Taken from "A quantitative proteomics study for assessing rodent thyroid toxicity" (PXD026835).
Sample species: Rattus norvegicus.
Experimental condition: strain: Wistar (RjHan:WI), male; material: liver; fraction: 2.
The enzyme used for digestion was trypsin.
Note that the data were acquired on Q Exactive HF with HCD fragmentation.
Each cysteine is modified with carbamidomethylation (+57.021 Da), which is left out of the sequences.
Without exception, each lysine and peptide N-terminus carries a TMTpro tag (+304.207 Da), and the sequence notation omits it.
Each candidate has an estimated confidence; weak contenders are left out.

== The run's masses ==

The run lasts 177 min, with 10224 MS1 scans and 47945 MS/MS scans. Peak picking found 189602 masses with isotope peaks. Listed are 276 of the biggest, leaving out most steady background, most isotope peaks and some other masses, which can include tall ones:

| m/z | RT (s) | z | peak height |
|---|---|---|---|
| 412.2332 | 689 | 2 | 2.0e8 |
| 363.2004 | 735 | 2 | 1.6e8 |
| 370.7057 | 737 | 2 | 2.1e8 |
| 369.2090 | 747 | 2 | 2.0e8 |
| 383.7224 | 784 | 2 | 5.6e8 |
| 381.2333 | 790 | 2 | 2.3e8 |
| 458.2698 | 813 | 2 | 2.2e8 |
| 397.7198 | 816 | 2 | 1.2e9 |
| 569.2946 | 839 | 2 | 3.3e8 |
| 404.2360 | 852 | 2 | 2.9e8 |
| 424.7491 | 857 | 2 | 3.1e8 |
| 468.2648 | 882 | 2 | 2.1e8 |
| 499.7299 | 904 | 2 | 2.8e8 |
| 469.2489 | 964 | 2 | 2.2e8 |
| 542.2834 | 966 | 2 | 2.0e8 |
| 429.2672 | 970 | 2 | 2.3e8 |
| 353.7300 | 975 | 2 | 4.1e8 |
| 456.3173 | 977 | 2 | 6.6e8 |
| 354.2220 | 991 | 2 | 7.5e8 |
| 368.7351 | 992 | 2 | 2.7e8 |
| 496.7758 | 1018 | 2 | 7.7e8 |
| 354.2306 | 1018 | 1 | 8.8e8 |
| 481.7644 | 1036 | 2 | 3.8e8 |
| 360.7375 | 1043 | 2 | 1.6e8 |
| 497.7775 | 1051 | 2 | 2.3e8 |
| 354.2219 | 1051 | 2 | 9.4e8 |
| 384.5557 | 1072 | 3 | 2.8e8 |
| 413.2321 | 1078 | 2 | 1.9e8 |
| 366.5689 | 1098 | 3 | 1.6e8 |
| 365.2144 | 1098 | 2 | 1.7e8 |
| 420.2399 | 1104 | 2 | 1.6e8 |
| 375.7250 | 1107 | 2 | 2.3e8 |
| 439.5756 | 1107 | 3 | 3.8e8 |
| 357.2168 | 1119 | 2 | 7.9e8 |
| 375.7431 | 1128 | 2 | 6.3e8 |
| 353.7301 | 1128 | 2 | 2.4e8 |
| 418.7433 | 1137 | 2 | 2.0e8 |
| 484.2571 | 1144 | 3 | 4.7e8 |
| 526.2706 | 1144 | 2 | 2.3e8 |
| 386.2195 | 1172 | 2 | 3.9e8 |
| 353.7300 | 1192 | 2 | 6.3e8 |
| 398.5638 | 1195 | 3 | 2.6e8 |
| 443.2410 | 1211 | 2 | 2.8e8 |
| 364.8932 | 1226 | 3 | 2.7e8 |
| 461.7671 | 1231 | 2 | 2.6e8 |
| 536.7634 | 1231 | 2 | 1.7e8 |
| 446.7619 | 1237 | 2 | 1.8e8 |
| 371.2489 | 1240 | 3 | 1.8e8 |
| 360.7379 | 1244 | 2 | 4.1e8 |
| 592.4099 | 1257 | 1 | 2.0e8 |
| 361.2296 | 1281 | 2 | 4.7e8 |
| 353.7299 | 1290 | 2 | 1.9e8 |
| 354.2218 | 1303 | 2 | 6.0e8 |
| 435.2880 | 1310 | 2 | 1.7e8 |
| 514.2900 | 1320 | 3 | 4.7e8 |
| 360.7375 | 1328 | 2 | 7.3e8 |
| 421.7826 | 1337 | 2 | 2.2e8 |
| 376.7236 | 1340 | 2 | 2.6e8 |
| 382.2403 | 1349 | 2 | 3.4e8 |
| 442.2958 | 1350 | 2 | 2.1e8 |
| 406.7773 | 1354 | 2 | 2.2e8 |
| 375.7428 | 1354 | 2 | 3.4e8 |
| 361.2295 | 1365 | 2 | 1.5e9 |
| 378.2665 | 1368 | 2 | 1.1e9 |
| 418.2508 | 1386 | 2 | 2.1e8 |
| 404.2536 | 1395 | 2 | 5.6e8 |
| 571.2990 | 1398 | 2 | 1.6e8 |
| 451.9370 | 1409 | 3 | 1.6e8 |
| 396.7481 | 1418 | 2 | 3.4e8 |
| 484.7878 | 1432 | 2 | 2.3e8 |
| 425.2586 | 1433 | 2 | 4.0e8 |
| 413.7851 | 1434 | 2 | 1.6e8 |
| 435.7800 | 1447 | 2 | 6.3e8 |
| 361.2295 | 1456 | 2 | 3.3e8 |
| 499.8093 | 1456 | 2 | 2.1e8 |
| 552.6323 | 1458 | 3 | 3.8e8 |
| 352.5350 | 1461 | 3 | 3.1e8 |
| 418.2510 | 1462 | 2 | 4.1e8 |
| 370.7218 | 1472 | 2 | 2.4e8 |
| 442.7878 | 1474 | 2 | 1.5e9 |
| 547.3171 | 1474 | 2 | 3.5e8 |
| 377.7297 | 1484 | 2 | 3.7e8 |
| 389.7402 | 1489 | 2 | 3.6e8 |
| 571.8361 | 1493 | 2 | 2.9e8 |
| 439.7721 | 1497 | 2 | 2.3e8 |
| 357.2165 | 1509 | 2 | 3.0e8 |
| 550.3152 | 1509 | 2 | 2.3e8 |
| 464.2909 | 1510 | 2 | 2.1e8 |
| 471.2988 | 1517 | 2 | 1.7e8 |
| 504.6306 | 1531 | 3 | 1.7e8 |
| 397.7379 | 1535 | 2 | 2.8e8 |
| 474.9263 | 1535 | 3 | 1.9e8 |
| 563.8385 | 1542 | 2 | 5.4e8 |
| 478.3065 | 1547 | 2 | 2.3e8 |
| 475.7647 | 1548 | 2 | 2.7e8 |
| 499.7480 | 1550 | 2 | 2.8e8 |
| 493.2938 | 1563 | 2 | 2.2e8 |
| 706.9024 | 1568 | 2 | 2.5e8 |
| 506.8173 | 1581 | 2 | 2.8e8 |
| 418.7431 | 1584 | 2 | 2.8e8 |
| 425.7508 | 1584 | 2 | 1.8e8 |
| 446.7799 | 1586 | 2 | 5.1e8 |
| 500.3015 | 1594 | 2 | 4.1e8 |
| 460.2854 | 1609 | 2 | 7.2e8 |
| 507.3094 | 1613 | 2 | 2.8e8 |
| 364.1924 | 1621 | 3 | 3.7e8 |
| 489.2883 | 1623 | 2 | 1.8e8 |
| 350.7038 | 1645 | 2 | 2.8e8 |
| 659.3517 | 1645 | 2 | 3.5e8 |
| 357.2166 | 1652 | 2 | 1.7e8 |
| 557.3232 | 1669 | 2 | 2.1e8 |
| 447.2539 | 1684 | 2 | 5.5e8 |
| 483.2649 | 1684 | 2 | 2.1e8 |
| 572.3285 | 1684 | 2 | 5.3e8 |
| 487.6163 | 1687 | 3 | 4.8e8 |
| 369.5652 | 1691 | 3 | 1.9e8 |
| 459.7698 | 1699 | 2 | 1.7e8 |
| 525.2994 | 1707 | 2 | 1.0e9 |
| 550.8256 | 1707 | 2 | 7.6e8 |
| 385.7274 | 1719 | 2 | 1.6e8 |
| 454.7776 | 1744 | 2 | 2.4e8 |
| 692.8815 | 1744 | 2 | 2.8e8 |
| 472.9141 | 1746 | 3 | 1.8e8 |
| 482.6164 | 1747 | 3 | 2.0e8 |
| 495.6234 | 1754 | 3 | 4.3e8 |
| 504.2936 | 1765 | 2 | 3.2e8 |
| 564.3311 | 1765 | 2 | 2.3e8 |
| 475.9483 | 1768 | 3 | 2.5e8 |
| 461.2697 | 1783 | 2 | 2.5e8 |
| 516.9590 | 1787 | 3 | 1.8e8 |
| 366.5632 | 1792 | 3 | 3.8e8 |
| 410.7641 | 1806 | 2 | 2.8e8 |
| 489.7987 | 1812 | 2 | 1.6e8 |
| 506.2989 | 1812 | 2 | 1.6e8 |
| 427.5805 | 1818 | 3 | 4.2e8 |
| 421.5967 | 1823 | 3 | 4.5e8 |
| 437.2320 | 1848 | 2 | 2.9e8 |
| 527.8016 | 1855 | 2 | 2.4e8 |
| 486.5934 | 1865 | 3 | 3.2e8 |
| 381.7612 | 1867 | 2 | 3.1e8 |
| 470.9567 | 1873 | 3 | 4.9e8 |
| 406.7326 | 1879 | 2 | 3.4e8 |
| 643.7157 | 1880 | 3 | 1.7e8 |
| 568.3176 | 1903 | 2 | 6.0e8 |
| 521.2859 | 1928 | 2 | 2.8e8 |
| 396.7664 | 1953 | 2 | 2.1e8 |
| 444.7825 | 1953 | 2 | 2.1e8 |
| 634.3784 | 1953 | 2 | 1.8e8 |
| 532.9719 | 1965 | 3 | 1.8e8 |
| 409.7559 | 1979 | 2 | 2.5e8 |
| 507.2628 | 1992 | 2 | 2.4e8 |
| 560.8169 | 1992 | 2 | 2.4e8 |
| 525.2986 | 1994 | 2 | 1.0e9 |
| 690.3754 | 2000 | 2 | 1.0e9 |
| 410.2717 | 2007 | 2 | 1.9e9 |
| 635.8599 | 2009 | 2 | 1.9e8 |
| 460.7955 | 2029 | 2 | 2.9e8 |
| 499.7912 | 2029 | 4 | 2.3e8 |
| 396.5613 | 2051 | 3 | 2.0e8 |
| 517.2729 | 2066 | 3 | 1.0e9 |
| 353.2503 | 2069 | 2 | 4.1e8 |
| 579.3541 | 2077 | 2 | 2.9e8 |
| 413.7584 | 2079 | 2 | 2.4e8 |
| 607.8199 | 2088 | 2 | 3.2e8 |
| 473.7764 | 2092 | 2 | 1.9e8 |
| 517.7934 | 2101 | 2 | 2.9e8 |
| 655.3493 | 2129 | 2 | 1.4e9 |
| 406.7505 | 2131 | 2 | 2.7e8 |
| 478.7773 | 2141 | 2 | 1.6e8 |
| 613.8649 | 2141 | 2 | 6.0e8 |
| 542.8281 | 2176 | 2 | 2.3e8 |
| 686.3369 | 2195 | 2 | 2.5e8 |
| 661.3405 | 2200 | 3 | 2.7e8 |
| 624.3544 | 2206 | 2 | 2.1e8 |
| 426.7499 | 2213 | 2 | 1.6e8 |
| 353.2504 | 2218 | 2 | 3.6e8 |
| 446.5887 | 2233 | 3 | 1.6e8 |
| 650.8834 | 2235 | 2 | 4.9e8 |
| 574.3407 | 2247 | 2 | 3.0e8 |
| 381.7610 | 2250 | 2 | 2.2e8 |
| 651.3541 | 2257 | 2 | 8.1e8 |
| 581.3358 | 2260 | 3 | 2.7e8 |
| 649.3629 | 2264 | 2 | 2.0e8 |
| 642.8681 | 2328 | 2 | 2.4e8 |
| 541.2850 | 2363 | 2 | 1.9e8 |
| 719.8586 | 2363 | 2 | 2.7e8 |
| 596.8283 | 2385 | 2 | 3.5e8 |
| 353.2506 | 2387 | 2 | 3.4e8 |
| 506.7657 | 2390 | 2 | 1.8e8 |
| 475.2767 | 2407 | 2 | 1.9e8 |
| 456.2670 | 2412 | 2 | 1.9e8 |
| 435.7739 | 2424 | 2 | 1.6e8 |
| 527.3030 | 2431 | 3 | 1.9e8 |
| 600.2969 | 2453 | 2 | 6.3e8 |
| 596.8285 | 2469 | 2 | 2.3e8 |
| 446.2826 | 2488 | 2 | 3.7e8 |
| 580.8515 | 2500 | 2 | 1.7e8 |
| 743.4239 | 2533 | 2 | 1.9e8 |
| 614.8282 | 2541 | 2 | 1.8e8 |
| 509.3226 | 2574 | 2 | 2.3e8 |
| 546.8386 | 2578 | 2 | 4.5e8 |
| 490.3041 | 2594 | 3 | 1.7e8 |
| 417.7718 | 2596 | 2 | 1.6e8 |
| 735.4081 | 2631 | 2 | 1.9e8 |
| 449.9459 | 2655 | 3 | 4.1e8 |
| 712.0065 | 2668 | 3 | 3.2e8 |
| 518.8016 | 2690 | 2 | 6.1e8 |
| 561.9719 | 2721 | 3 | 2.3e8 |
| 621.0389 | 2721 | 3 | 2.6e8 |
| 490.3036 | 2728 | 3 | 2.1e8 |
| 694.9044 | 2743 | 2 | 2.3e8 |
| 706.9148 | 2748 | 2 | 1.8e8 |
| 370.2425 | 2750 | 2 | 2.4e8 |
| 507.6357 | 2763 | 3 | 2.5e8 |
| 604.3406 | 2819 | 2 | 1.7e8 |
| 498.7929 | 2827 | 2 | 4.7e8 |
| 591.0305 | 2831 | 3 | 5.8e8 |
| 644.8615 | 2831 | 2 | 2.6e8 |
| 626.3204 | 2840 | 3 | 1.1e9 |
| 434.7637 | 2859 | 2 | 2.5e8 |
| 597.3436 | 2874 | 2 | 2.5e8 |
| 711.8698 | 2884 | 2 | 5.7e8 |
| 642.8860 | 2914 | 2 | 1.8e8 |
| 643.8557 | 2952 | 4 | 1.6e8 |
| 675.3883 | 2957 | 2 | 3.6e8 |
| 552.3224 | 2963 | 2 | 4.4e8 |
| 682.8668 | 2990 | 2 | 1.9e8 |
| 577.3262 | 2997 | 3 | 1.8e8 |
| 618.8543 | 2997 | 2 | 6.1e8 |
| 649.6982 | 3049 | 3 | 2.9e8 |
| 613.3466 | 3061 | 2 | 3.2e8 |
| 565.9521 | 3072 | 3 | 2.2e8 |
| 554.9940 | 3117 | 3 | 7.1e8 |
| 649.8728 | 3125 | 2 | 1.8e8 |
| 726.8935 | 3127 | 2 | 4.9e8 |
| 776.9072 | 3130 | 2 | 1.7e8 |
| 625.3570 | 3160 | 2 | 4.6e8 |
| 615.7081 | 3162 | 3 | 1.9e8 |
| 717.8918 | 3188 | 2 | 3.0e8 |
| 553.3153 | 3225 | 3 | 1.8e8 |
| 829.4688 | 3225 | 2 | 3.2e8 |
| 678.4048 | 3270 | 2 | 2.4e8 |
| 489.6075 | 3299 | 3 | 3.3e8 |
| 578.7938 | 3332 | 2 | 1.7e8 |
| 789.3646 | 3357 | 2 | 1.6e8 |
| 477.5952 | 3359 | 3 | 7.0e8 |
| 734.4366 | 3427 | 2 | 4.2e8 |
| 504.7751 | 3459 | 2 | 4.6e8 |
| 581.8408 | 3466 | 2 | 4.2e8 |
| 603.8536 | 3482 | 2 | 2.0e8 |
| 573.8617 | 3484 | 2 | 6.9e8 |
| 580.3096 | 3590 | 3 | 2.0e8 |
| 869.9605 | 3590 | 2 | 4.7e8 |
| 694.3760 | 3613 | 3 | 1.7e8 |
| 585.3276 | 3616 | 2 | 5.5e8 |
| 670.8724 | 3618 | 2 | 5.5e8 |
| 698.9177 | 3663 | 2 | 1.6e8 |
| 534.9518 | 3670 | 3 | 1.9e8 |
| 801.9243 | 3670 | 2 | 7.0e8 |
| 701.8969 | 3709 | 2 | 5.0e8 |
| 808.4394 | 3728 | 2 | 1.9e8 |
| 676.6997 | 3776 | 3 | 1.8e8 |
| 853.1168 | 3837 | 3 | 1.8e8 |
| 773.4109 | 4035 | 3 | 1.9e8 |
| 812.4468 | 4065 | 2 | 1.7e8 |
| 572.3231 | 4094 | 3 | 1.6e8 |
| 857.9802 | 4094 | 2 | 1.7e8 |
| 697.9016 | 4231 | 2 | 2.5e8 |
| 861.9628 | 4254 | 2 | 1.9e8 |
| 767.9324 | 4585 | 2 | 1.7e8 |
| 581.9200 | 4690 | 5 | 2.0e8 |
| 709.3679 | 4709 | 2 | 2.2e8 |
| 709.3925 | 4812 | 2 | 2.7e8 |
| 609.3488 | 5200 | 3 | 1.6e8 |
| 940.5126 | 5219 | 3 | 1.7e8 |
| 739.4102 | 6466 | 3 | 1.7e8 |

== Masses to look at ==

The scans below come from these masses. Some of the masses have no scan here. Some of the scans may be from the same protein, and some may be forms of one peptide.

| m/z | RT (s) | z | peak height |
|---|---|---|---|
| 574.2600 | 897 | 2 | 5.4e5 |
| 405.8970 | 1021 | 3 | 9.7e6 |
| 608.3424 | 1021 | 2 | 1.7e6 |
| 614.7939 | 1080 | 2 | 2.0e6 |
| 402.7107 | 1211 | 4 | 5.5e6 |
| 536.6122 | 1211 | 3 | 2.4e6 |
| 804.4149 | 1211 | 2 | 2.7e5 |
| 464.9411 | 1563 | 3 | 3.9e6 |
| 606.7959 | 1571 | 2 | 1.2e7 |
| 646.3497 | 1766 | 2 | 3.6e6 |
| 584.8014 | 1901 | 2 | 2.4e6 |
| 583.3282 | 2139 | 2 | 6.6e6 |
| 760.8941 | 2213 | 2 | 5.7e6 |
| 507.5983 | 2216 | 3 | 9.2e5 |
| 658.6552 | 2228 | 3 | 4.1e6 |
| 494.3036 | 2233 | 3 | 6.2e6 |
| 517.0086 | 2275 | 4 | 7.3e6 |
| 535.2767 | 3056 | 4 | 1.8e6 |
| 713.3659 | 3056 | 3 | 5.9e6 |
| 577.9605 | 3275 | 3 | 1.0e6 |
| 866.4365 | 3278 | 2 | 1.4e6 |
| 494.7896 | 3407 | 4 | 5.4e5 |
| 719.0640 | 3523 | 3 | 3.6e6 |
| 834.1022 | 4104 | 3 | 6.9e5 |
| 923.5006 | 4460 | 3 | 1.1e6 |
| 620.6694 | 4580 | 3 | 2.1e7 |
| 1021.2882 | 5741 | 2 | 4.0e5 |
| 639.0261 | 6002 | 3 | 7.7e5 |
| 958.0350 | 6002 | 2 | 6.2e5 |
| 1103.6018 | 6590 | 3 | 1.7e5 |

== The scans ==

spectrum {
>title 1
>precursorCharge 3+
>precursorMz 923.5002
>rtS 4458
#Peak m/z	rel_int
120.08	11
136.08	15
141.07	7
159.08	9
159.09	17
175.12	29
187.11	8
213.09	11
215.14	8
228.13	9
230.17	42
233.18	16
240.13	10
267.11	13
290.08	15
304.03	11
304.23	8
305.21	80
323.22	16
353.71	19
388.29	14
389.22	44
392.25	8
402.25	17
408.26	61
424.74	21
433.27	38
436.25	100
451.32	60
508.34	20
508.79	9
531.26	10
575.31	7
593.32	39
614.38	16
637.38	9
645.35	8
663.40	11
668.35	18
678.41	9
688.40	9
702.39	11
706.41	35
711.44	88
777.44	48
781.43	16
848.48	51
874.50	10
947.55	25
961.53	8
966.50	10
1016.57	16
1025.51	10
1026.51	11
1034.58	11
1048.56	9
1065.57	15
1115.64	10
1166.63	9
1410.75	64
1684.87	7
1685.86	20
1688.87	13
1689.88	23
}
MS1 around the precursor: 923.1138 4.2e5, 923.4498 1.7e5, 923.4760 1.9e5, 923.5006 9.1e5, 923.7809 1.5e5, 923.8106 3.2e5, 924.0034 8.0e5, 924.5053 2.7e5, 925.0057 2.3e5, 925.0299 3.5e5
Fragment matches:
  451.32 y1 +K
  614.38 y2 +Y
  711.44 y3 +P
  874.50 y4 +Y
  961.53 y5 +S
  1048.56 y6 +S
  392.25 b1 +S
  593.32 b3 +NS
  706.41 b4 +I
  777.44 b5 +A
  848.48 b6 +A
  947.55 b7 +V
  1034.58 b8 +S
  575.31 b3-H2O
  688.40 b4-H2O
  1016.57 b8-H2O
  1115.64 b9-H2O
  678.41 a4
  136.08 Y immonium
  305.21 tag ion
Match: SNSIAAVSVQATGTQSSYPYK picked at isotope +1 - 0.99

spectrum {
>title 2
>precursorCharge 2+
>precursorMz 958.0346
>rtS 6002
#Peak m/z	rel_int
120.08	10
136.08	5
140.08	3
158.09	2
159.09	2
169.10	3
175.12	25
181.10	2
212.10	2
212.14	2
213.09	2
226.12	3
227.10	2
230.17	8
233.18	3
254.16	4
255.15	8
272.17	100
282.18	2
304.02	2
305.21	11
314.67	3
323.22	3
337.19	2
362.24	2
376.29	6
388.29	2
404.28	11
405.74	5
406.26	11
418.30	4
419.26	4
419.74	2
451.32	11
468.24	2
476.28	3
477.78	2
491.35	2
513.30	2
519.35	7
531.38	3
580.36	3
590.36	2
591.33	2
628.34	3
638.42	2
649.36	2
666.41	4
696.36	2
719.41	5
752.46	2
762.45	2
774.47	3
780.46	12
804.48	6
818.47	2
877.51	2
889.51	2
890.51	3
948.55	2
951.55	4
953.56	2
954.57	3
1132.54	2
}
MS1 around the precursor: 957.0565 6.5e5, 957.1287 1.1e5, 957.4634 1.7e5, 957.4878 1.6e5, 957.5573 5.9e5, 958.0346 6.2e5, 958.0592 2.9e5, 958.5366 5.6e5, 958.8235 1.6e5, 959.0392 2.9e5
Fragment matches:
  175.12 y1 +R
  272.17 y2 +P
  406.26 b1 +T
  519.35 b2 +L
  666.41 b3 +F
  780.46 b4 +N
  877.51 b5 +P
  948.55 b6 +A
  158.09 y1-NH3
  254.16 y2-H2O
  255.15 y2-NH3
  762.45 b4-H2O
  491.35 a2
  638.42 a3
  752.46 a4
  169.10 int PA
  212.10 int NP
  213.09 int DP
  282.18 int PAI
  337.19 int PAPA
  468.24 int PAIAD
  120.08 F immonium
  305.21 tag ion
Match: TLFNPAPAIADLDPR - 0.99

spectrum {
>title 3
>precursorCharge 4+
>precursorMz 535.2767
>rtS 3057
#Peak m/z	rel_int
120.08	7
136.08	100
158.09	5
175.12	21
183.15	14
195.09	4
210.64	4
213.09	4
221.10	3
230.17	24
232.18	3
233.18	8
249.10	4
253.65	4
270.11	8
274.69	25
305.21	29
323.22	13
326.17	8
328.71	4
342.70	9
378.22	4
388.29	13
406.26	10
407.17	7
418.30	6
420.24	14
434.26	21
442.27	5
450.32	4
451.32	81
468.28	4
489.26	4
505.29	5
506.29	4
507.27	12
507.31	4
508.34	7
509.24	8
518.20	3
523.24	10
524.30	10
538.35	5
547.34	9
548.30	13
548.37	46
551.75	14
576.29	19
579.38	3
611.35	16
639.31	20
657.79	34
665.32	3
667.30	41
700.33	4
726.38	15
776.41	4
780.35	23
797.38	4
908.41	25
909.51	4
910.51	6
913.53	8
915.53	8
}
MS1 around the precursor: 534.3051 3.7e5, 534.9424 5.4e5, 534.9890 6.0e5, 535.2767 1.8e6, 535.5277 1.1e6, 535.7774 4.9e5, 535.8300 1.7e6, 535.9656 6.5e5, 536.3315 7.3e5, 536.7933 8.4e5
Fragment matches:
  451.32 y1 +K
  548.37 y2 +P
  274.69 y2 2+
  434.26 b1 +E
  505.29 b2 +A
  665.32 b3 +C
  780.35 b4 +D
  908.41 b5 +Q
  523.24 b6 2+ +H
  551.75 b7 2+ +G
  657.79 b9 2+ +PD
  406.26 a1
  195.09 int HG
  213.09 int PD
  270.11 int GPD
  326.17 int PDI
  407.17 int HGPD
  136.08 Y immonium
  305.21 tag ion
Match: EACDQHGPDIYPK - 0.99

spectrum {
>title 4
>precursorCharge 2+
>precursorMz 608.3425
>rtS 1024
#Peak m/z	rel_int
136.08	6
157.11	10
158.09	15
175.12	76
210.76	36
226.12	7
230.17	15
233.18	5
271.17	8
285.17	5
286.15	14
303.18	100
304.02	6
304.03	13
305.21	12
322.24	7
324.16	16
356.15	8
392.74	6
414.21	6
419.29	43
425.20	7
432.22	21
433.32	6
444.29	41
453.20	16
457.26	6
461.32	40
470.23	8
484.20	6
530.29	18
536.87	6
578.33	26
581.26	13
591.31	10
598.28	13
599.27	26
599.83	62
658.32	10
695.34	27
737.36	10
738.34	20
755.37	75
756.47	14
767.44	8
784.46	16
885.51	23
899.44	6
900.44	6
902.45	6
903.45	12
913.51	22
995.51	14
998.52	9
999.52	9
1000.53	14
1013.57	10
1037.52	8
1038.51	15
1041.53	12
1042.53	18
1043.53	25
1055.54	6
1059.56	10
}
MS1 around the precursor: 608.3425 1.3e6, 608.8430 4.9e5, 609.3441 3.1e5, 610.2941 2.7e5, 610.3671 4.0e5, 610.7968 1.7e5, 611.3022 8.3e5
Fragment matches:
  175.12 y1 +R
  303.18 y2 +Q
  432.22 y3 +E
  658.32 y5 +PE
  755.37 y6 +P
  461.32 b1 +R
  784.46 b4 +PPE
  392.74 b4 2+
  913.51 b5 +E
  457.26 b5 2+
  157.11 y1-H2O
  158.09 y1-NH3
  285.17 y2-H2O
  286.15 y2-NH3
  414.21 y3-H2O
  737.36 y6-H2O
  738.34 y6-NH3
  767.44 b4-NH3
  433.32 a1
  756.47 a4
  885.51 a5
  599.83 parent-NH3 2+
  324.16 int PPE
  356.15 int PEE
  453.20 int PPEE
  484.20 int PEEQ
  581.26 int PPEEQ
  305.21 tag ion
Match: RPPEEQR - 0.98

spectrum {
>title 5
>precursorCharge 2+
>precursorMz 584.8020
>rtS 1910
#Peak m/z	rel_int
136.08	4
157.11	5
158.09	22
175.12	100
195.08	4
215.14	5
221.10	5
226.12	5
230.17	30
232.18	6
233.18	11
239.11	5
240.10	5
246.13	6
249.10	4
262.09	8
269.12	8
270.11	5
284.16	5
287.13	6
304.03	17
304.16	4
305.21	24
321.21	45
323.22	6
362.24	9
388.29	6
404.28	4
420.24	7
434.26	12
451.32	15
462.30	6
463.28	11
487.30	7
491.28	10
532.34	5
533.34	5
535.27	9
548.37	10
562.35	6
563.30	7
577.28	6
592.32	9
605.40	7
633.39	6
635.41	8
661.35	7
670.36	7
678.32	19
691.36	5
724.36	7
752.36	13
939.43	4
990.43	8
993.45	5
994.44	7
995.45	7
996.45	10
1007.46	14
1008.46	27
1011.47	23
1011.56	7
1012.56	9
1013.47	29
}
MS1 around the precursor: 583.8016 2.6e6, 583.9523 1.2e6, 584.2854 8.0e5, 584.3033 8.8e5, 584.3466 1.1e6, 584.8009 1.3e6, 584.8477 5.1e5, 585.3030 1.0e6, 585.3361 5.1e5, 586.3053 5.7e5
Fragment matches:
  175.12 y1 +R
  304.16 y2 +E
  577.28 y4 +CL
  678.32 y5 +T
  362.24 b1 +G
  491.28 b2 +E
  592.32 b3 +T
  752.36 b4 +C
  157.11 y1-H2O
  158.09 y1-NH3
  287.13 y2-NH3
  463.28 a2
  724.36 a4
  305.21 tag ion
Match: GETCLER - 0.99

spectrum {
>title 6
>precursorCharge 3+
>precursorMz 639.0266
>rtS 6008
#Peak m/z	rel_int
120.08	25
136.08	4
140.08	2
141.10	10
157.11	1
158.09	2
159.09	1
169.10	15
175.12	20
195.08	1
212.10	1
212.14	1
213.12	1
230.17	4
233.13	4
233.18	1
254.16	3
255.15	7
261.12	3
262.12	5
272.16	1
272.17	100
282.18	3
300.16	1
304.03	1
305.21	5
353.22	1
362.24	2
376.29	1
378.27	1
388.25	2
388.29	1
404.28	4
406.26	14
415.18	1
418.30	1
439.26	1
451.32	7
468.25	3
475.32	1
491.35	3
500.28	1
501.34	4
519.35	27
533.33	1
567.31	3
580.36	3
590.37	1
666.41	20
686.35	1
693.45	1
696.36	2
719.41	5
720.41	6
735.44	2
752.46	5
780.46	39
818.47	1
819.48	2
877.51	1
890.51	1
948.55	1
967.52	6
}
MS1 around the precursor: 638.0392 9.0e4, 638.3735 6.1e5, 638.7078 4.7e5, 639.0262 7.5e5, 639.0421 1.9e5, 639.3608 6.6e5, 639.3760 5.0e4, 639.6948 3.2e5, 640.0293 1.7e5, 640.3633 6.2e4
The same neutral mass as scan 2, at another charge and at about the same time. Shared peaks include that scan's b1, b2, b3, b4, b5, b6, y1 and y2.
Fragment matches:
  175.12 y1 +R
  272.17 y2 +P
  500.28 y4 +LD
  686.35 y6 +AD
  967.52 y9 +PAI
  406.26 b1 +T
  519.35 b2 +L
  666.41 b3 +F
  780.46 b4 +N
  877.51 b5 +P
  948.55 b6 +A
  157.11 y1-H2O
  158.09 y1-NH3
  254.16 y2-H2O
  255.15 y2-NH3
  501.34 b2-H2O
  378.27 a1
  491.35 a2
  752.46 a4
  141.10 int PA-CO
  169.10 int PA
  212.10 int NP
  262.12 int FN
  282.18 int PAI
  300.16 int IAD
  353.22 int APAI
  415.18 int ADLD
  468.25 int PAIAD
  120.08 F immonium
  305.21 tag ion
Match: TLFNPAPAIADLDPR - 0.99

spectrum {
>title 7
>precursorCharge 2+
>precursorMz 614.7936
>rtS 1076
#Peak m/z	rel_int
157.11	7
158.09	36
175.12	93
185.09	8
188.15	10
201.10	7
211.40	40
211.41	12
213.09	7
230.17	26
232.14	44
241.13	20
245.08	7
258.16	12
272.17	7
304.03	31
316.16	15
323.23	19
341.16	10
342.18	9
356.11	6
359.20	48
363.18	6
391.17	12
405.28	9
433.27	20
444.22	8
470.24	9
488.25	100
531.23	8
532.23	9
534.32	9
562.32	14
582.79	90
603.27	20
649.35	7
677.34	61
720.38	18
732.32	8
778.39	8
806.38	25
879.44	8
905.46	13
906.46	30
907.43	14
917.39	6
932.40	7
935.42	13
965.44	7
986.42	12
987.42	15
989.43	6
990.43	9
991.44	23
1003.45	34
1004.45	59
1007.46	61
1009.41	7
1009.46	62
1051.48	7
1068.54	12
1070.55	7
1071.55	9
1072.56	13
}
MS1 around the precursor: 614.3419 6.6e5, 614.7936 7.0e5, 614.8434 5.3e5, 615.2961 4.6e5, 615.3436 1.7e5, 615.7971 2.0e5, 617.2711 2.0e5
Fragment matches:
  175.12 y1 +R
  433.27 b1 +Q
  562.32 b2 +E
  677.34 b3 +D
  806.38 b4 +E
  907.43 b5 +T
  157.11 y1-H2O
  158.09 y1-NH3
  258.16 y2-CH4SO
  359.20 y3-CH4SO
  488.25 y4-CH4SO
  603.27 y5-CH4SO
  732.32 y6-CH4SO
  405.28 a1
  534.32 a2
  649.35 a3
  778.39 a4
  879.44 a5
  582.79 parent-CH4SO 2+
Match: QEDETM(ox)R - 0.99

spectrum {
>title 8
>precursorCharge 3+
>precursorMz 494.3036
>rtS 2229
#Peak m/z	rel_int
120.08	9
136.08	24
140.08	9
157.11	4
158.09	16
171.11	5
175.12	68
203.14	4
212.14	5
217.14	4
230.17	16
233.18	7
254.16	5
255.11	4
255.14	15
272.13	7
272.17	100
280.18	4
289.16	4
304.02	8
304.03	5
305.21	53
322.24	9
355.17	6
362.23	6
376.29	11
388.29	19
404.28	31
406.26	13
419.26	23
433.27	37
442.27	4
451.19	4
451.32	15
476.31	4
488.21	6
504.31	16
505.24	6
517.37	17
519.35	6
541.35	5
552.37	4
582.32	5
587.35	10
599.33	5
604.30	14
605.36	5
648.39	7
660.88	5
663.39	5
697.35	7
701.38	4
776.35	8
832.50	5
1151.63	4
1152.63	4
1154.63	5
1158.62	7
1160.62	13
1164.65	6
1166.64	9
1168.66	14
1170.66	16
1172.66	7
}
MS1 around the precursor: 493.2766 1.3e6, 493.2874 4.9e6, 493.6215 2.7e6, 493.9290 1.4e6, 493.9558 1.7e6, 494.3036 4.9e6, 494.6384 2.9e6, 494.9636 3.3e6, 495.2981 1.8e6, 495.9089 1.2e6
Fragment matches:
  175.12 y1 +R
  272.17 y2 +P
  406.26 b1 +T
  519.35 b2 +L
  648.39 b3 +E
  157.11 y1-H2O
  158.09 y1-NH3
  254.16 y2-H2O
  255.14 y2-NH3
  305.21 tag ion
Match: TLEKEPR - 0.70

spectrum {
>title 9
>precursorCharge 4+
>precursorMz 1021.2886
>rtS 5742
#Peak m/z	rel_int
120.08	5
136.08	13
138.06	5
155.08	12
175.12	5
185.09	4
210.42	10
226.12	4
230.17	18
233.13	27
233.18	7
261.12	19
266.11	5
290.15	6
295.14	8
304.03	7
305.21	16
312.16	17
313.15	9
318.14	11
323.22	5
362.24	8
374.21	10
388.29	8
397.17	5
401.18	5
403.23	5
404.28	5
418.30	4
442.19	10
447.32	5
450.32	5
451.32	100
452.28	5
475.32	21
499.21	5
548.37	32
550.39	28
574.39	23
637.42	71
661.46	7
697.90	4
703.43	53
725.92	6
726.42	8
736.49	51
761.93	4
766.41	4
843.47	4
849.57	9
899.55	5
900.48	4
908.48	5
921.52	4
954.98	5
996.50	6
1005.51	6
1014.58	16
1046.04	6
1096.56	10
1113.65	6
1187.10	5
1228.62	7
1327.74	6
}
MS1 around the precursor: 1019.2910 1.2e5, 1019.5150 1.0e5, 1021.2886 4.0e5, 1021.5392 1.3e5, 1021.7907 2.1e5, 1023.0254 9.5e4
Fragment matches:
  451.32 y1 +K
  550.39 y2 +V
  637.42 y3 +S
  736.49 y4 +V
  849.57 y5 +I
  362.24 b1 +G
  475.32 b2 +L
  574.39 b3 +V
  703.43 b4 +E
  899.55 b6 +PV
  1014.58 b7 +D
  1113.65 b8 +V
  1327.74 b10 +VD
  954.98 b16 2+
  1005.51 b17 2+ +T
  1187.10 b20 2+ +VTY
  996.50 b17-H2O 2+
  1046.04 b18-H2O 2+
  1096.56 b19-H2O 2+
  1228.62 b21-H2O 2+
  447.32 a2
  155.08 int GP
  185.09 int PS
  233.13 int PY-CO
  261.12 int PY
  295.14 int PSQ-H2O
  312.16 int PVD
  313.15 int PSQ
  318.14 int GPY
  374.21 int PYI
  442.19 int PSQE
  499.21 int PSQEG
  136.08 Y immonium
  305.21 tag ion
Match: GLVEPVDVVDNGDGTHTVTYTPSQEGPYIVSVK picked at isotope +1 - 0.98

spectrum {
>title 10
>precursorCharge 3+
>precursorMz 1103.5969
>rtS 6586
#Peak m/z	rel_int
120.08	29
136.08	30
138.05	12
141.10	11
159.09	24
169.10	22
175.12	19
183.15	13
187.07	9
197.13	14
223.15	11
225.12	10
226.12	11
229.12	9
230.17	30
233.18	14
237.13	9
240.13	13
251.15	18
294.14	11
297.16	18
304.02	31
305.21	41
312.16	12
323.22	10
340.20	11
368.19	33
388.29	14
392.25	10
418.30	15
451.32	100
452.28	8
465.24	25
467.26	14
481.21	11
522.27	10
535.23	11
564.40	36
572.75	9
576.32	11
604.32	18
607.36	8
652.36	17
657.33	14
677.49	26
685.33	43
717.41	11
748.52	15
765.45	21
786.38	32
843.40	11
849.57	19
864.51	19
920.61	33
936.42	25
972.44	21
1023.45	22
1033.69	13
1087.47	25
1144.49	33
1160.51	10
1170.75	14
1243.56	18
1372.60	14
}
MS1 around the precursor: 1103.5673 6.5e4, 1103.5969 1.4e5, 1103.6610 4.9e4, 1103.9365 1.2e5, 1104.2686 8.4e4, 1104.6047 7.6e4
Fragment matches:
  451.32 y1 +K
  564.40 y2 +L
  677.49 y3 +L
  748.52 y4 +A
  849.57 y5 +T
  920.61 y6 +A
  1033.69 y7 +L
  1170.75 y8 +H
  465.24 b1 +C
  522.27 b2 +G
  685.33 b3 +Y
  786.38 b4 +T
  843.40 b5 +G
  972.44 b6 +E
  1087.47 b7 +D
  1144.49 b8 +G
  1243.56 b9 +V
  1372.60 b10 +E
  657.33 a3
  141.10 int PA-CO
  169.10 int PA
  187.07 int GE
  197.13 int VP
  223.15 int HL-CO
  229.12 int VE
  237.13 int VH
  240.13 int PAA
  251.15 int HL
  297.16 int PAAG
  368.19 int PAAGA
  467.26 int PAAGAV
  136.08 Y immonium
  305.21 tag ion
Match: CGYTGEDGVEISVPAAGAVHLATALLK picked at isotope +1 - 0.99

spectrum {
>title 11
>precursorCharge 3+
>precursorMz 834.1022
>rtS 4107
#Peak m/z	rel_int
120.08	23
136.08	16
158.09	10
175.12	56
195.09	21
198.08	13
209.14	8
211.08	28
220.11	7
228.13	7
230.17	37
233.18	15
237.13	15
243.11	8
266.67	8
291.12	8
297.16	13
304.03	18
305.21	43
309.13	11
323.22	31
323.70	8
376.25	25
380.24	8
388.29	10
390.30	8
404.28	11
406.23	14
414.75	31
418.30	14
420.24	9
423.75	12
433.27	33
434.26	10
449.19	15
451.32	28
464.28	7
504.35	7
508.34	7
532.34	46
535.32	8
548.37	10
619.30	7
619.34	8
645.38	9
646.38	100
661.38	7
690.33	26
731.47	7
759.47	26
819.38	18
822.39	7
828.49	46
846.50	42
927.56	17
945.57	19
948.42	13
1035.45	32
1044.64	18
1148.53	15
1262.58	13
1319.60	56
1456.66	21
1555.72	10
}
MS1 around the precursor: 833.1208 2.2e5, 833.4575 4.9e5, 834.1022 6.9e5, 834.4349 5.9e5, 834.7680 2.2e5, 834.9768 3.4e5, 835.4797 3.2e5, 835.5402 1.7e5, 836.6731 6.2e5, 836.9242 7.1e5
Fragment matches:
  175.12 y1 +R
  619.30 y5
  690.33 y6 +A
  819.38 y7 +E
  948.42 y8 +E
  1035.45 y9 +S
  1148.53 y10 +L
  1262.58 y11 +N
  1319.60 y12 +G
  1456.66 y13 +H
  1555.72 y14 +V
  376.25 b1 +A
  433.27 b2 +G
  532.34 b3 +V
  646.38 b4 +N
  759.47 b5 +I
  846.50 b6 +S
  945.57 b7 +V
  1044.64 b8 +V
  158.09 y1-NH3
  828.49 b6-H2O
  927.56 b7-H2O
  504.35 a3
  731.47 a5
  195.09 int HG
  209.14 int VH-CO
  228.13 int NI
  237.13 int VH
  243.11 int NQ
  309.13 int HGN
  305.21 tag ion
Match: AGVNISVVHGNLSEEAANQMR - 0.99

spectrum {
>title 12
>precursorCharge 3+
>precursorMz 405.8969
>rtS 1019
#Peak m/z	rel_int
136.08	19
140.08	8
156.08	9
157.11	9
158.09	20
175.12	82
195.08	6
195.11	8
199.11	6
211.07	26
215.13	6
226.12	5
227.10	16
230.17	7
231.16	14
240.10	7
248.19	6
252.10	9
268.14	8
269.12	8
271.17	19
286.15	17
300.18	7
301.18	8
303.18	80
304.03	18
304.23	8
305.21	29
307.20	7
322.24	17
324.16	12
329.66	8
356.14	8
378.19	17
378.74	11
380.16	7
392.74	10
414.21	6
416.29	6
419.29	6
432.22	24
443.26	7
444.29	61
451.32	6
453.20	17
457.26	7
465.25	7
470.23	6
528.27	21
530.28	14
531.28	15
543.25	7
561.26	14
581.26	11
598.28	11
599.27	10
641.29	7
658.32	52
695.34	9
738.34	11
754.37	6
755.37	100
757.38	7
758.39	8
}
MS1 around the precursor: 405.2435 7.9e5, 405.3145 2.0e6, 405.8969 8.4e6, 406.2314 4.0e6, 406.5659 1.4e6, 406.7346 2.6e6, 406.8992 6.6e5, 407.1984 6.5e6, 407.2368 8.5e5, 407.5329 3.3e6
The same neutral mass as scan 4, in a different charge state and at about the same time. The peaks in common include that scan's b4 2+, b5 2+, y1, y2, y3, y5 and y6.
Fragment matches:
  175.12 y1 +R
  303.18 y2 +Q
  432.22 y3 +E
  561.26 y4 +E
  658.32 y5 +P
  329.66 y5 2+
  755.37 y6 +P
  378.19 y6 2+
  231.16 b1 2+ +R
  392.74 b4 2+ +PPE
  457.26 b5 2+ +E
  157.11 y1-H2O
  158.09 y1-NH3
  286.15 y2-NH3
  414.21 y3-H2O
  543.25 y4-H2O
  641.29 y5-NH3
  738.34 y6-NH3
  271.17 b2-NH3 2+
  195.11 int PP
  199.11 int PE-CO
  227.10 int PE
  324.16 int PPE
  356.14 int PEE
  453.20 int PPEE
  581.26 int PPEEQ
  305.21 tag ion
Match: RPPEEQR - 0.99

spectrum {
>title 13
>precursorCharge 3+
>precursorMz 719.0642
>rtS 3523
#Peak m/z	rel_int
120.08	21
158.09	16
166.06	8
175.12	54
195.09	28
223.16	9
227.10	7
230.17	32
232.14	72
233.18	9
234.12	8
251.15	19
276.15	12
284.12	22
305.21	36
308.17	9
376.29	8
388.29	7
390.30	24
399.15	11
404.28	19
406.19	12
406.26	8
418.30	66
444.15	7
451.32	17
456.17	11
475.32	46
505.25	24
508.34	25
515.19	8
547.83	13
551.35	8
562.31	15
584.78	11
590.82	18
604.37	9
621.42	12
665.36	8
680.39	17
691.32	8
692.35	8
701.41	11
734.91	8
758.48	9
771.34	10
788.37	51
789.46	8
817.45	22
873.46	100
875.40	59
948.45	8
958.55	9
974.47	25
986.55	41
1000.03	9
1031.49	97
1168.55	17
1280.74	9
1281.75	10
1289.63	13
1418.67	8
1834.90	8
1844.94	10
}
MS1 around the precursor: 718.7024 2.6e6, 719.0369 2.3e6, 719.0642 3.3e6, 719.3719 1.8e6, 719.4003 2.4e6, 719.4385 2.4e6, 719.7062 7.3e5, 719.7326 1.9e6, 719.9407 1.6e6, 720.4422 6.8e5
Fragment matches:
  175.12 y1 +R
  232.14 y2 +G
  948.45 y8
  1289.63 y13
  1418.67 y14 +E
  547.83 b6 2+
  604.37 b7 2+ +I
  734.91 b9 2+ +TC
  158.09 y1-NH3
  305.21 tag ion
Match: KEGGGGITCVLQDGR - 0.99

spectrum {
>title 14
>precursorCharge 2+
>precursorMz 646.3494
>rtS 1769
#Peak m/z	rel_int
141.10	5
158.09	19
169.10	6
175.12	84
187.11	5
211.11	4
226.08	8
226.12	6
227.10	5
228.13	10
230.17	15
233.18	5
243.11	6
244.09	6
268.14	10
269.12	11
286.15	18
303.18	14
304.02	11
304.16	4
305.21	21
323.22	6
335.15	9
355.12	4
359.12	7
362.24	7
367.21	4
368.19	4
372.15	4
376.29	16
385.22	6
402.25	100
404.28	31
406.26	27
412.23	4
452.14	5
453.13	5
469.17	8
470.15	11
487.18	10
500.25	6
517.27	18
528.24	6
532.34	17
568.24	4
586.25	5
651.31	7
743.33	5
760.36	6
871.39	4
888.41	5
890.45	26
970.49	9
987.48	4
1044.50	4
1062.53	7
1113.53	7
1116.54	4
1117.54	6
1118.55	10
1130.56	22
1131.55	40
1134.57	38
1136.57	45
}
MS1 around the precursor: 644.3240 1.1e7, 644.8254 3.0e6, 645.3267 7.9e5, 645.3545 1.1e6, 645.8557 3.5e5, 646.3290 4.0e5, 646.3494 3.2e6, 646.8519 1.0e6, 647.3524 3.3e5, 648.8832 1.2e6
Fragment matches:
  175.12 y1 +R
  303.18 y2 +Q
  402.25 y3 +V
  517.27 y4 +D
  760.36 y6 +NE
  888.41 y7 +Q
  404.28 b1 +V
  532.34 b2 +Q
  890.45 b5 +NED
  158.09 y1-NH3
  286.15 y2-NH3
  385.22 y3-NH3
  500.25 y4-NH3
  743.33 y6-NH3
  871.39 y7-NH3
  376.29 a1
  226.08 int NE-H2O
  228.13 int VQ
  243.11 int QN
  244.09 int NE
  359.12 int NED
  372.15 int QNE
  487.18 int QNED
  305.21 tag ion
Match: VQNEDVQR - 0.99

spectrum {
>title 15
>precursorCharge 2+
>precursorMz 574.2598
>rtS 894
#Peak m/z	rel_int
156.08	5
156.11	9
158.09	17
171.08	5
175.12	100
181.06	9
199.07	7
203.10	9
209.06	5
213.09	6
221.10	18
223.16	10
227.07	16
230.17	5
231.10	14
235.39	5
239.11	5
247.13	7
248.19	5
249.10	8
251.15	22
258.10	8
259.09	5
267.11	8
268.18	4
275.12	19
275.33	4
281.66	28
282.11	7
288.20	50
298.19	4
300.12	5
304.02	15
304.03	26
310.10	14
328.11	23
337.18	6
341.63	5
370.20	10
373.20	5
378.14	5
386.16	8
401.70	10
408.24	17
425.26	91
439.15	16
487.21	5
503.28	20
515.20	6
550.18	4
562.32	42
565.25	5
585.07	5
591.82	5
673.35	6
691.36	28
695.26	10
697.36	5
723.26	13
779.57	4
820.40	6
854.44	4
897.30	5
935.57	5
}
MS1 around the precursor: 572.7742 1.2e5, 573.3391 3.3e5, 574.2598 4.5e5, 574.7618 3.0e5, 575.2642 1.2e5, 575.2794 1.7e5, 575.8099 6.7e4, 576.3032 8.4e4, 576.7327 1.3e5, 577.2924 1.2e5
Fragment matches: -
Match: no confident match

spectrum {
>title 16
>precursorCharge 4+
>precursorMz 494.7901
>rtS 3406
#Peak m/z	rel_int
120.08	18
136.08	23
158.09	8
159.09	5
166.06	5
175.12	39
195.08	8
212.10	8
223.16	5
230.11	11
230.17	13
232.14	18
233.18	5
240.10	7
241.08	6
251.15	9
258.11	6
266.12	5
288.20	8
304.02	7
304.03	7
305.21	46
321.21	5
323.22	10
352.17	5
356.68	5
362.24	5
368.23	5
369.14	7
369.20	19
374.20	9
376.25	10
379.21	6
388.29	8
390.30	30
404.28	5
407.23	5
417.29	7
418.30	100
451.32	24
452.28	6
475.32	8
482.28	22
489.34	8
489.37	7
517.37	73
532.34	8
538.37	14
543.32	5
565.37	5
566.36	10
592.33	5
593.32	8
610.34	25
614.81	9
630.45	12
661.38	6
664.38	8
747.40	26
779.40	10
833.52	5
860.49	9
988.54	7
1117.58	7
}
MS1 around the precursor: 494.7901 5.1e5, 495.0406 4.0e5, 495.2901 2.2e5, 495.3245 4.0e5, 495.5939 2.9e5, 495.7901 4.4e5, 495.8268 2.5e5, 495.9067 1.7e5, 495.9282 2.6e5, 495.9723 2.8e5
Fragment matches:
  175.12 y1 +R
  232.14 y2 +G
  369.20 y3 +H
  482.28 y4 +L
  610.34 y5 +Q
  747.40 y6 +H
  374.20 y6 2+
  860.49 y7 +L
  988.54 y8 +Q
  1117.58 y9 +E
  418.30 b1 +L
  517.37 b2 +V
  630.45 b3 +L
  158.09 y1-NH3
  352.17 y3-NH3
  593.32 y5-NH3
  614.81 y10-NH3 2+
  390.30 a1
  489.37 a2
  212.10 int TQ-H2O
  223.16 int LH-CO
  230.11 int TQ
  240.10 int QE-H2O
  251.15 int LH
  258.11 int QE
  266.12 int HQ
  379.21 int QLH
  305.21 tag ion
Match: LVLTQEQLHQLHGR - 0.99

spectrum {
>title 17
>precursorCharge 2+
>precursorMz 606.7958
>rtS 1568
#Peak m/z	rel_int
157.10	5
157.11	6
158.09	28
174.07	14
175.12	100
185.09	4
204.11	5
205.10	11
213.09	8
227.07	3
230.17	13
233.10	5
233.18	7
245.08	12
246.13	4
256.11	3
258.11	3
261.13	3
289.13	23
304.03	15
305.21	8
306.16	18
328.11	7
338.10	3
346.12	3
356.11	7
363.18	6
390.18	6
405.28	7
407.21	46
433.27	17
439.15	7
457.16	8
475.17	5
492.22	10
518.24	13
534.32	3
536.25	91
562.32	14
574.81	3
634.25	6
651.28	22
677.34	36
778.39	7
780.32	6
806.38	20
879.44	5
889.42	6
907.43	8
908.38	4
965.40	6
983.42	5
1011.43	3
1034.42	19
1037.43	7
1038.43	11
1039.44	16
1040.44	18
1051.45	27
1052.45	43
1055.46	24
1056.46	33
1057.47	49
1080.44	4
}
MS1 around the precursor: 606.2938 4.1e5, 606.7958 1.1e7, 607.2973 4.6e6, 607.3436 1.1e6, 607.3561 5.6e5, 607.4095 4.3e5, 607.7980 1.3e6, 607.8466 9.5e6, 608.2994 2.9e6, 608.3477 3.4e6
Relative to scan 7, this peptide measures about 16.00 Da lighter. Recurring here: that scan's b1, b2, b3, b4, b5 and y1.
Fragment matches:
  175.12 y1 +R
  306.16 y2 +M
  407.21 y3 +T
  536.25 y4 +E
  651.28 y5 +D
  780.32 y6 +E
  433.27 b1 +Q
  562.32 b2 +E
  677.34 b3 +D
  806.38 b4 +E
  907.43 b5 +T
  157.11 y1-H2O
  158.09 y1-NH3
  289.13 y2-NH3
  390.18 y3-NH3
  518.24 y4-H2O
  634.25 y5-NH3
  889.42 b5-H2O
  405.28 a1
  534.32 a2
  778.39 a4
  879.44 a5
  205.10 int TM-CO
  227.07 int ED-H2O
  233.10 int TM
  245.08 int ED
  328.11 int DET-H2O
  346.12 int DET
  475.17 int EDET
  305.21 tag ion
Match: QEDETMR - 0.99

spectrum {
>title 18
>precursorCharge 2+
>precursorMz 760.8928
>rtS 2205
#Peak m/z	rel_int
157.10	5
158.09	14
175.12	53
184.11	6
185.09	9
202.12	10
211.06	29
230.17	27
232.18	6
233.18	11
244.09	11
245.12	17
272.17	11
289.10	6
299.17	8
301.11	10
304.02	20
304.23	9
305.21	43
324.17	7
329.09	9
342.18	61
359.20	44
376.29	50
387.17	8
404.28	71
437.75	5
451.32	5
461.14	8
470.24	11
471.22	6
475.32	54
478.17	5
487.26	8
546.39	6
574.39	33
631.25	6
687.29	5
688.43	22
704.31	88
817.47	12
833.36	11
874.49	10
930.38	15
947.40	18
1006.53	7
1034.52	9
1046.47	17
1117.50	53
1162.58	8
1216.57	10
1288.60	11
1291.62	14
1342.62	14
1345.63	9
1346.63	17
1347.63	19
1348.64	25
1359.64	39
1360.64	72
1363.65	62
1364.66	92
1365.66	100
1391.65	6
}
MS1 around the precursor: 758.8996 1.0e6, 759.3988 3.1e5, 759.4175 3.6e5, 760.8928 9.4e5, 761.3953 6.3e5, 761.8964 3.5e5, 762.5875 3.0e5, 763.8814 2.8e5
Fragment matches:
  175.12 y1 +R
  359.20 y3 +PS
  487.26 y4 +Q
  704.31 y6 +GC
  833.36 y7 +E
  947.40 y8 +N
  1046.47 y9 +V
  1117.50 y10 +A
  404.28 b1 +V
  475.32 b2 +A
  574.39 b3 +V
  688.43 b4 +N
  817.47 b5 +E
  874.49 b6 +G
  1034.52 b7 +C
  1162.58 b8 +Q
  158.09 y1-NH3
  245.12 y2-NH3
  342.18 y3-NH3
  470.24 y4-NH3
  687.29 y6-NH3
  930.38 y8-NH3
  376.29 a1
  546.39 a3
  1006.53 a7
  157.10 int PS-CO
  185.09 int PS
  244.09 int NE
  289.10 int CQ
  301.11 int NEG
  461.14 int NEGC
  305.21 tag ion
Match: VAVNEGCQPSR - 0.99

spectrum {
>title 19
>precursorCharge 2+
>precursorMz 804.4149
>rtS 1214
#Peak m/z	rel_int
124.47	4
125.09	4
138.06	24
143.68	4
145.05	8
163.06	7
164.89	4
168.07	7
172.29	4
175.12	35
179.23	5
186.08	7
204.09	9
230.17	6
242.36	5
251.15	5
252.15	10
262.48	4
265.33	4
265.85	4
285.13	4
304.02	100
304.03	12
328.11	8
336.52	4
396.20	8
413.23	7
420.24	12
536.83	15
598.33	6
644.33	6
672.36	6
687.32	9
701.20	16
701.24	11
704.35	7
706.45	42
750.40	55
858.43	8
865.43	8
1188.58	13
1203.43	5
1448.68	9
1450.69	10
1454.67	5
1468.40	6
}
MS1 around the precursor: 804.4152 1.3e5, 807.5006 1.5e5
Fragment matches:
  175.12 y1 +R
  413.23 y3 +HT
  750.40 y6 +SHL
  865.43 y7 +D
  1188.58 y10 +SHV
  420.24 b1 +D
  644.33 b3 +SH
  858.43 b5 +VD
  396.20 y3-NH3
Match: DSHVDSHLHTR - 0.99

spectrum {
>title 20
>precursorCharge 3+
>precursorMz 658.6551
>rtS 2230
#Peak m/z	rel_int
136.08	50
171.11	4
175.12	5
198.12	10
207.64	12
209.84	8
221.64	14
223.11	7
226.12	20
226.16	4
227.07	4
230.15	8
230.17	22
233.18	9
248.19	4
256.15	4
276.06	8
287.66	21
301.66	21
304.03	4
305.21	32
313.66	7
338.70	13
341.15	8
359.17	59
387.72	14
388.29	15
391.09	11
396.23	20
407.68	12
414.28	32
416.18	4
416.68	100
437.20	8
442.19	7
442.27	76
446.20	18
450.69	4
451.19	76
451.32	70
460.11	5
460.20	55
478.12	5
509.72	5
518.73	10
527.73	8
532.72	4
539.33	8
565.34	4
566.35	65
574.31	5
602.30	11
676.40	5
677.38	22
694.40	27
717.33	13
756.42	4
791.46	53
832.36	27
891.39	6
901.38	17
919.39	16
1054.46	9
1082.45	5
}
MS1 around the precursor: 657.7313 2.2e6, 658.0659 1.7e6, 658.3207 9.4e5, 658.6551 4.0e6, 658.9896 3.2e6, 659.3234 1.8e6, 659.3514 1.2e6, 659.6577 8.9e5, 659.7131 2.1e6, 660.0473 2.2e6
Fragment matches:
  451.32 y1 +K
  226.16 y1 2+
  566.35 y2 +D
  694.40 y3 +Q
  791.46 y4 +P
  396.23 y4 2+
  442.27 b1 +H
  221.64 b1 2+
  602.30 b2 +C
  301.66 b2 2+
  717.33 b3 +D
  359.17 b3 2+
  832.36 b4 +D
  416.68 b4 2+
  919.39 b5 +S
  460.20 b5 2+
  1082.45 b6 +Y
  676.40 y3-H2O
  677.38 y3-NH3
  338.70 y3-H2O 2+
  387.72 y4-NH3 2+
  407.68 b4-H2O 2+
  901.38 b5-H2O
  451.19 b5-H2O 2+
  532.72 b6-H2O 2+
  414.28 a1
  574.31 a2
  891.39 a5
  1054.46 a6
  198.12 int PQ-CO
  226.12 int PQ
  276.06 int CD
  341.15 int PQD
  391.09 int CDD
  478.12 int CDDS
  136.08 Y immonium
  305.21 tag ion
Match: HCDDSYTPQDK - 0.99

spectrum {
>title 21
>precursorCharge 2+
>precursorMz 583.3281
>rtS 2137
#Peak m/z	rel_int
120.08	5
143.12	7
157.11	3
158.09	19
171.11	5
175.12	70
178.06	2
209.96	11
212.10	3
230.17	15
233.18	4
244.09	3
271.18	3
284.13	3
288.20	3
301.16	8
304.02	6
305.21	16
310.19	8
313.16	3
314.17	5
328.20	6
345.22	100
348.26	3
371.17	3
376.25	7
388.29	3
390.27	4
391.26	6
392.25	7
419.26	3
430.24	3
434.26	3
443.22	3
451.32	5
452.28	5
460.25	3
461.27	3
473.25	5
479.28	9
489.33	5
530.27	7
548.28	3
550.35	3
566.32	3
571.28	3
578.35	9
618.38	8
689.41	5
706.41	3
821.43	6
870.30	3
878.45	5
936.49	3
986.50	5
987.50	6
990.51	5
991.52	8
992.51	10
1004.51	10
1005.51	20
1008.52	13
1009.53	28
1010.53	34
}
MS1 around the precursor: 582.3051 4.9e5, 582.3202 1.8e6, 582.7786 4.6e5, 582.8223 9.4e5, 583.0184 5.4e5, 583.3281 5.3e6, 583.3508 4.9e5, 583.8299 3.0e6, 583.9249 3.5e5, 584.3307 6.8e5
Fragment matches:
  175.12 y1 +R
  288.20 y2 +L
  345.22 y3 +G
  460.25 y4 +D
  392.25 b1 +S
  479.28 b2 +S
  578.35 b3 +V
  706.41 b4 +Q
  821.43 b5 +D
  878.45 b6 +G
  157.11 y1-H2O
  158.09 y1-NH3
  271.18 y2-NH3
  328.20 y3-NH3
  443.22 y4-NH3
  571.28 y5-NH3
  461.27 b2-H2O
  550.35 a3
  143.12 int GL-CO
  171.11 int GL
  244.09 int QD
  305.21 tag ion
Match: SSVQDGLR - 0.99

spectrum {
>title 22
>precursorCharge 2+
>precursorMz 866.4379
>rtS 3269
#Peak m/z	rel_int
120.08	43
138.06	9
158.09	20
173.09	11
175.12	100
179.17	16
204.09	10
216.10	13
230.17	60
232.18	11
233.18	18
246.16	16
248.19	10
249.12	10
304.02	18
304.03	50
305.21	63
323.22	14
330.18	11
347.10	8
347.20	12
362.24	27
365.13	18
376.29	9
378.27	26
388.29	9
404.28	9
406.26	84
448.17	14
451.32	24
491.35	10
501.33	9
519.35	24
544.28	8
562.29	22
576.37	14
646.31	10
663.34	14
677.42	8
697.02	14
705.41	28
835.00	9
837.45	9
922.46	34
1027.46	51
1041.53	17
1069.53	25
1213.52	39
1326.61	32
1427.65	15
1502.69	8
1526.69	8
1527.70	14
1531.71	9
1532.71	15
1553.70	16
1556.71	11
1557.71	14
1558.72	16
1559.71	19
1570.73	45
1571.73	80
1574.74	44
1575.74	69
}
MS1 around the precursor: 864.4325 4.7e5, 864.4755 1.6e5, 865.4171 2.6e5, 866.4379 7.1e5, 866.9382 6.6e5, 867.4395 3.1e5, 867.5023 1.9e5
Fragment matches:
  175.12 y1 +R
  246.16 y2 +A
  347.20 y3 +T
  562.29 y5 +SQ
  663.34 y6 +T
  1027.46 y9 +CGF
  1213.52 y11 +GE
  1326.61 y12 +L
  406.26 b1 +T
  519.35 b2 +L
  576.37 b3 +G
  705.41 b4 +E
  922.46 b6 +CG
  1069.53 b7 +F
  158.09 y1-NH3
  330.18 y3-NH3
  544.28 y5-H2O
  646.31 y6-NH3
  501.33 b2-H2O
  378.27 a1
  491.35 a2
  677.42 a4
  1041.53 a7
  173.09 int TA
  216.10 int SQ
  249.12 int FT
  347.10 int GEC
  365.13 int CGF
  120.08 F immonium
  305.21 tag ion
Match: TLGECGFTSQTAR - 0.99

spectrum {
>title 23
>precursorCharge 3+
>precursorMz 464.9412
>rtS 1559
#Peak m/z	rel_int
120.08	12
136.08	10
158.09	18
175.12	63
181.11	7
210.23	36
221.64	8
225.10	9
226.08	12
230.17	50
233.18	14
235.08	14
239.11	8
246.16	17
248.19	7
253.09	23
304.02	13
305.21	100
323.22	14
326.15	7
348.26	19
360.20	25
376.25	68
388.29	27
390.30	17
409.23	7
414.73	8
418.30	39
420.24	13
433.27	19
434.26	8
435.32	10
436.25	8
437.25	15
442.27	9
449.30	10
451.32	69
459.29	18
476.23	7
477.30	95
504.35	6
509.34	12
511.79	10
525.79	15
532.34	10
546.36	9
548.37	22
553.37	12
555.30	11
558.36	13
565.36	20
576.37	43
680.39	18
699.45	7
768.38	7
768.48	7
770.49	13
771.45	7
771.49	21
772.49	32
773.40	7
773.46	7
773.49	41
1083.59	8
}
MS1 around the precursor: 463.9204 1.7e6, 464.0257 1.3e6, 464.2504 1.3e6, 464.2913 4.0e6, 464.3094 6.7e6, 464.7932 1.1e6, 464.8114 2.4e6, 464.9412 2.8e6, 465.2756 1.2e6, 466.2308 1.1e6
Fragment matches:
  451.32 y1 +K
  565.36 y2 +N
  680.39 y3 +D
  409.23 y4 2+ +H
  376.25 b1 +A
  477.30 b2 +T
  576.37 b3 +V
  414.73 b5 2+ +HD
  459.29 b2-H2O
  558.36 b3-H2O
  348.26 a1
  449.30 a2
  548.37 a3
  305.21 tag ion
Match: ATVHDNK - 0.99

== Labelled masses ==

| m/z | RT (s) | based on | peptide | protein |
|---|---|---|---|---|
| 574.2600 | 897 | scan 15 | no label | - |
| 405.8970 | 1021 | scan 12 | RPPEEQR | Elob |
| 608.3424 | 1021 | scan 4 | RPPEEQR | Elob |
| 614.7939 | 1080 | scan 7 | QEDETM(ox)R | Actin-related protein 2/3 complex subunit 3 (A6J198) |
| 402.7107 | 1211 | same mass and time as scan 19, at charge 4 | DSHVDSHLHTR | Amt |
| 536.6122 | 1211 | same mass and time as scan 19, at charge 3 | DSHVDSHLHTR | Amt |
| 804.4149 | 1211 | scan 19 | DSHVDSHLHTR | Amt |
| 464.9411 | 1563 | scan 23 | ATVHDNK | Flnb |
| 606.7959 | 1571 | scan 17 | QEDETMR | Actin-related protein 2/3 complex subunit 3 (A6J198) |
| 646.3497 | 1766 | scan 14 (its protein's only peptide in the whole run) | VQNEDVQR | Pkp2 (rests on one peptide) |
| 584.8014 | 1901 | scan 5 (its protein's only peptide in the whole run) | GETCLER | Ngly1 (rests on one peptide) |
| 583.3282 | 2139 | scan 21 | SSVQDGLR | Amt |
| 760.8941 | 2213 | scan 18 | VAVNEGCQPSR | Flnb |
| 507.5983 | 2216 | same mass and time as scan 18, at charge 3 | VAVNEGCQPSR | Flnb |
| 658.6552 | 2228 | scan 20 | HCDDSYTPQDK | Cpox |
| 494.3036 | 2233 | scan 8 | TLEKEPR (uncertain) | Prxl2a, if the peptide is right |
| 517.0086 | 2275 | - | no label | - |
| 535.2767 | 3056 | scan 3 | EACDQHGPDIYPK | Cpox |
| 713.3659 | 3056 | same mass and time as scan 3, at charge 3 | EACDQHGPDIYPK | Cpox |
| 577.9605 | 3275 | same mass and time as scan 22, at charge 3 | TLGECGFTSQTAR | Elob |
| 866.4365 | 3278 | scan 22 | TLGECGFTSQTAR | Elob |
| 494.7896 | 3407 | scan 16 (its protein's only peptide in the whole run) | LVLTQEQLHQLHGR | Dctn1 (rests on one peptide) |
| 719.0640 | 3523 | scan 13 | KEGGGGITCVLQDGR | Cpox |
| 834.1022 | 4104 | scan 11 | AGVNISVVHGNLSEEAANQMR | Cpox |
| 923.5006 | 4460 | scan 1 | SNSIAAVSVQATGTQSSYPYK picked at isotope +1 | Rbks |
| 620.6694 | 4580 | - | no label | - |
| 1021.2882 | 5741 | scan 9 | GLVEPVDVVDNGDGTHTVTYTPSQEGPYIVSVK picked at isotope +1 | Flnb |
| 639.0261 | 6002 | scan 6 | TLFNPAPAIADLDPR | Rbks |
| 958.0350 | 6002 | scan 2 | TLFNPAPAIADLDPR | Rbks |
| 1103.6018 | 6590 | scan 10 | CGYTGEDGVEISVPAAGAVHLATALLK picked at isotope +1 | Amt |

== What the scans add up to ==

- Scans 1, 2 and 6: 2 peptides of Ribokinase (Rbks, A6HA35). These scans cover residues 175-189 and 295-315 of its 323 residues.
- Scans 3, 11, 13 and 20: 4 peptides of Oxygen-dependent coproporphyrinogen-III oxidase, mitochondrial (Cpox, Q3B7D0). These scans cover residues 173-187, 192-212, 291-303 and 361-371 of its 443 residues.
- Scans 4, 12 and 22: 2 peptides of Elongin-B (Elob, P62870). These scans cover residues 37-43 and 56-68 of its 118 residues.
- Scans 9, 18 and 23: 3 peptides of Filamin B (Flnb, A0A0G2JXT8). These scans cover residues 1320-1330, 1464-1496 and 1566-1572 of its 2602 residues.
- Scans 10, 19 and 21: 3 peptides of Aminomethyltransferase (Amt, Q5XI85). These scans cover residues 27-34, 63-73 and 223-249 of its 403 residues.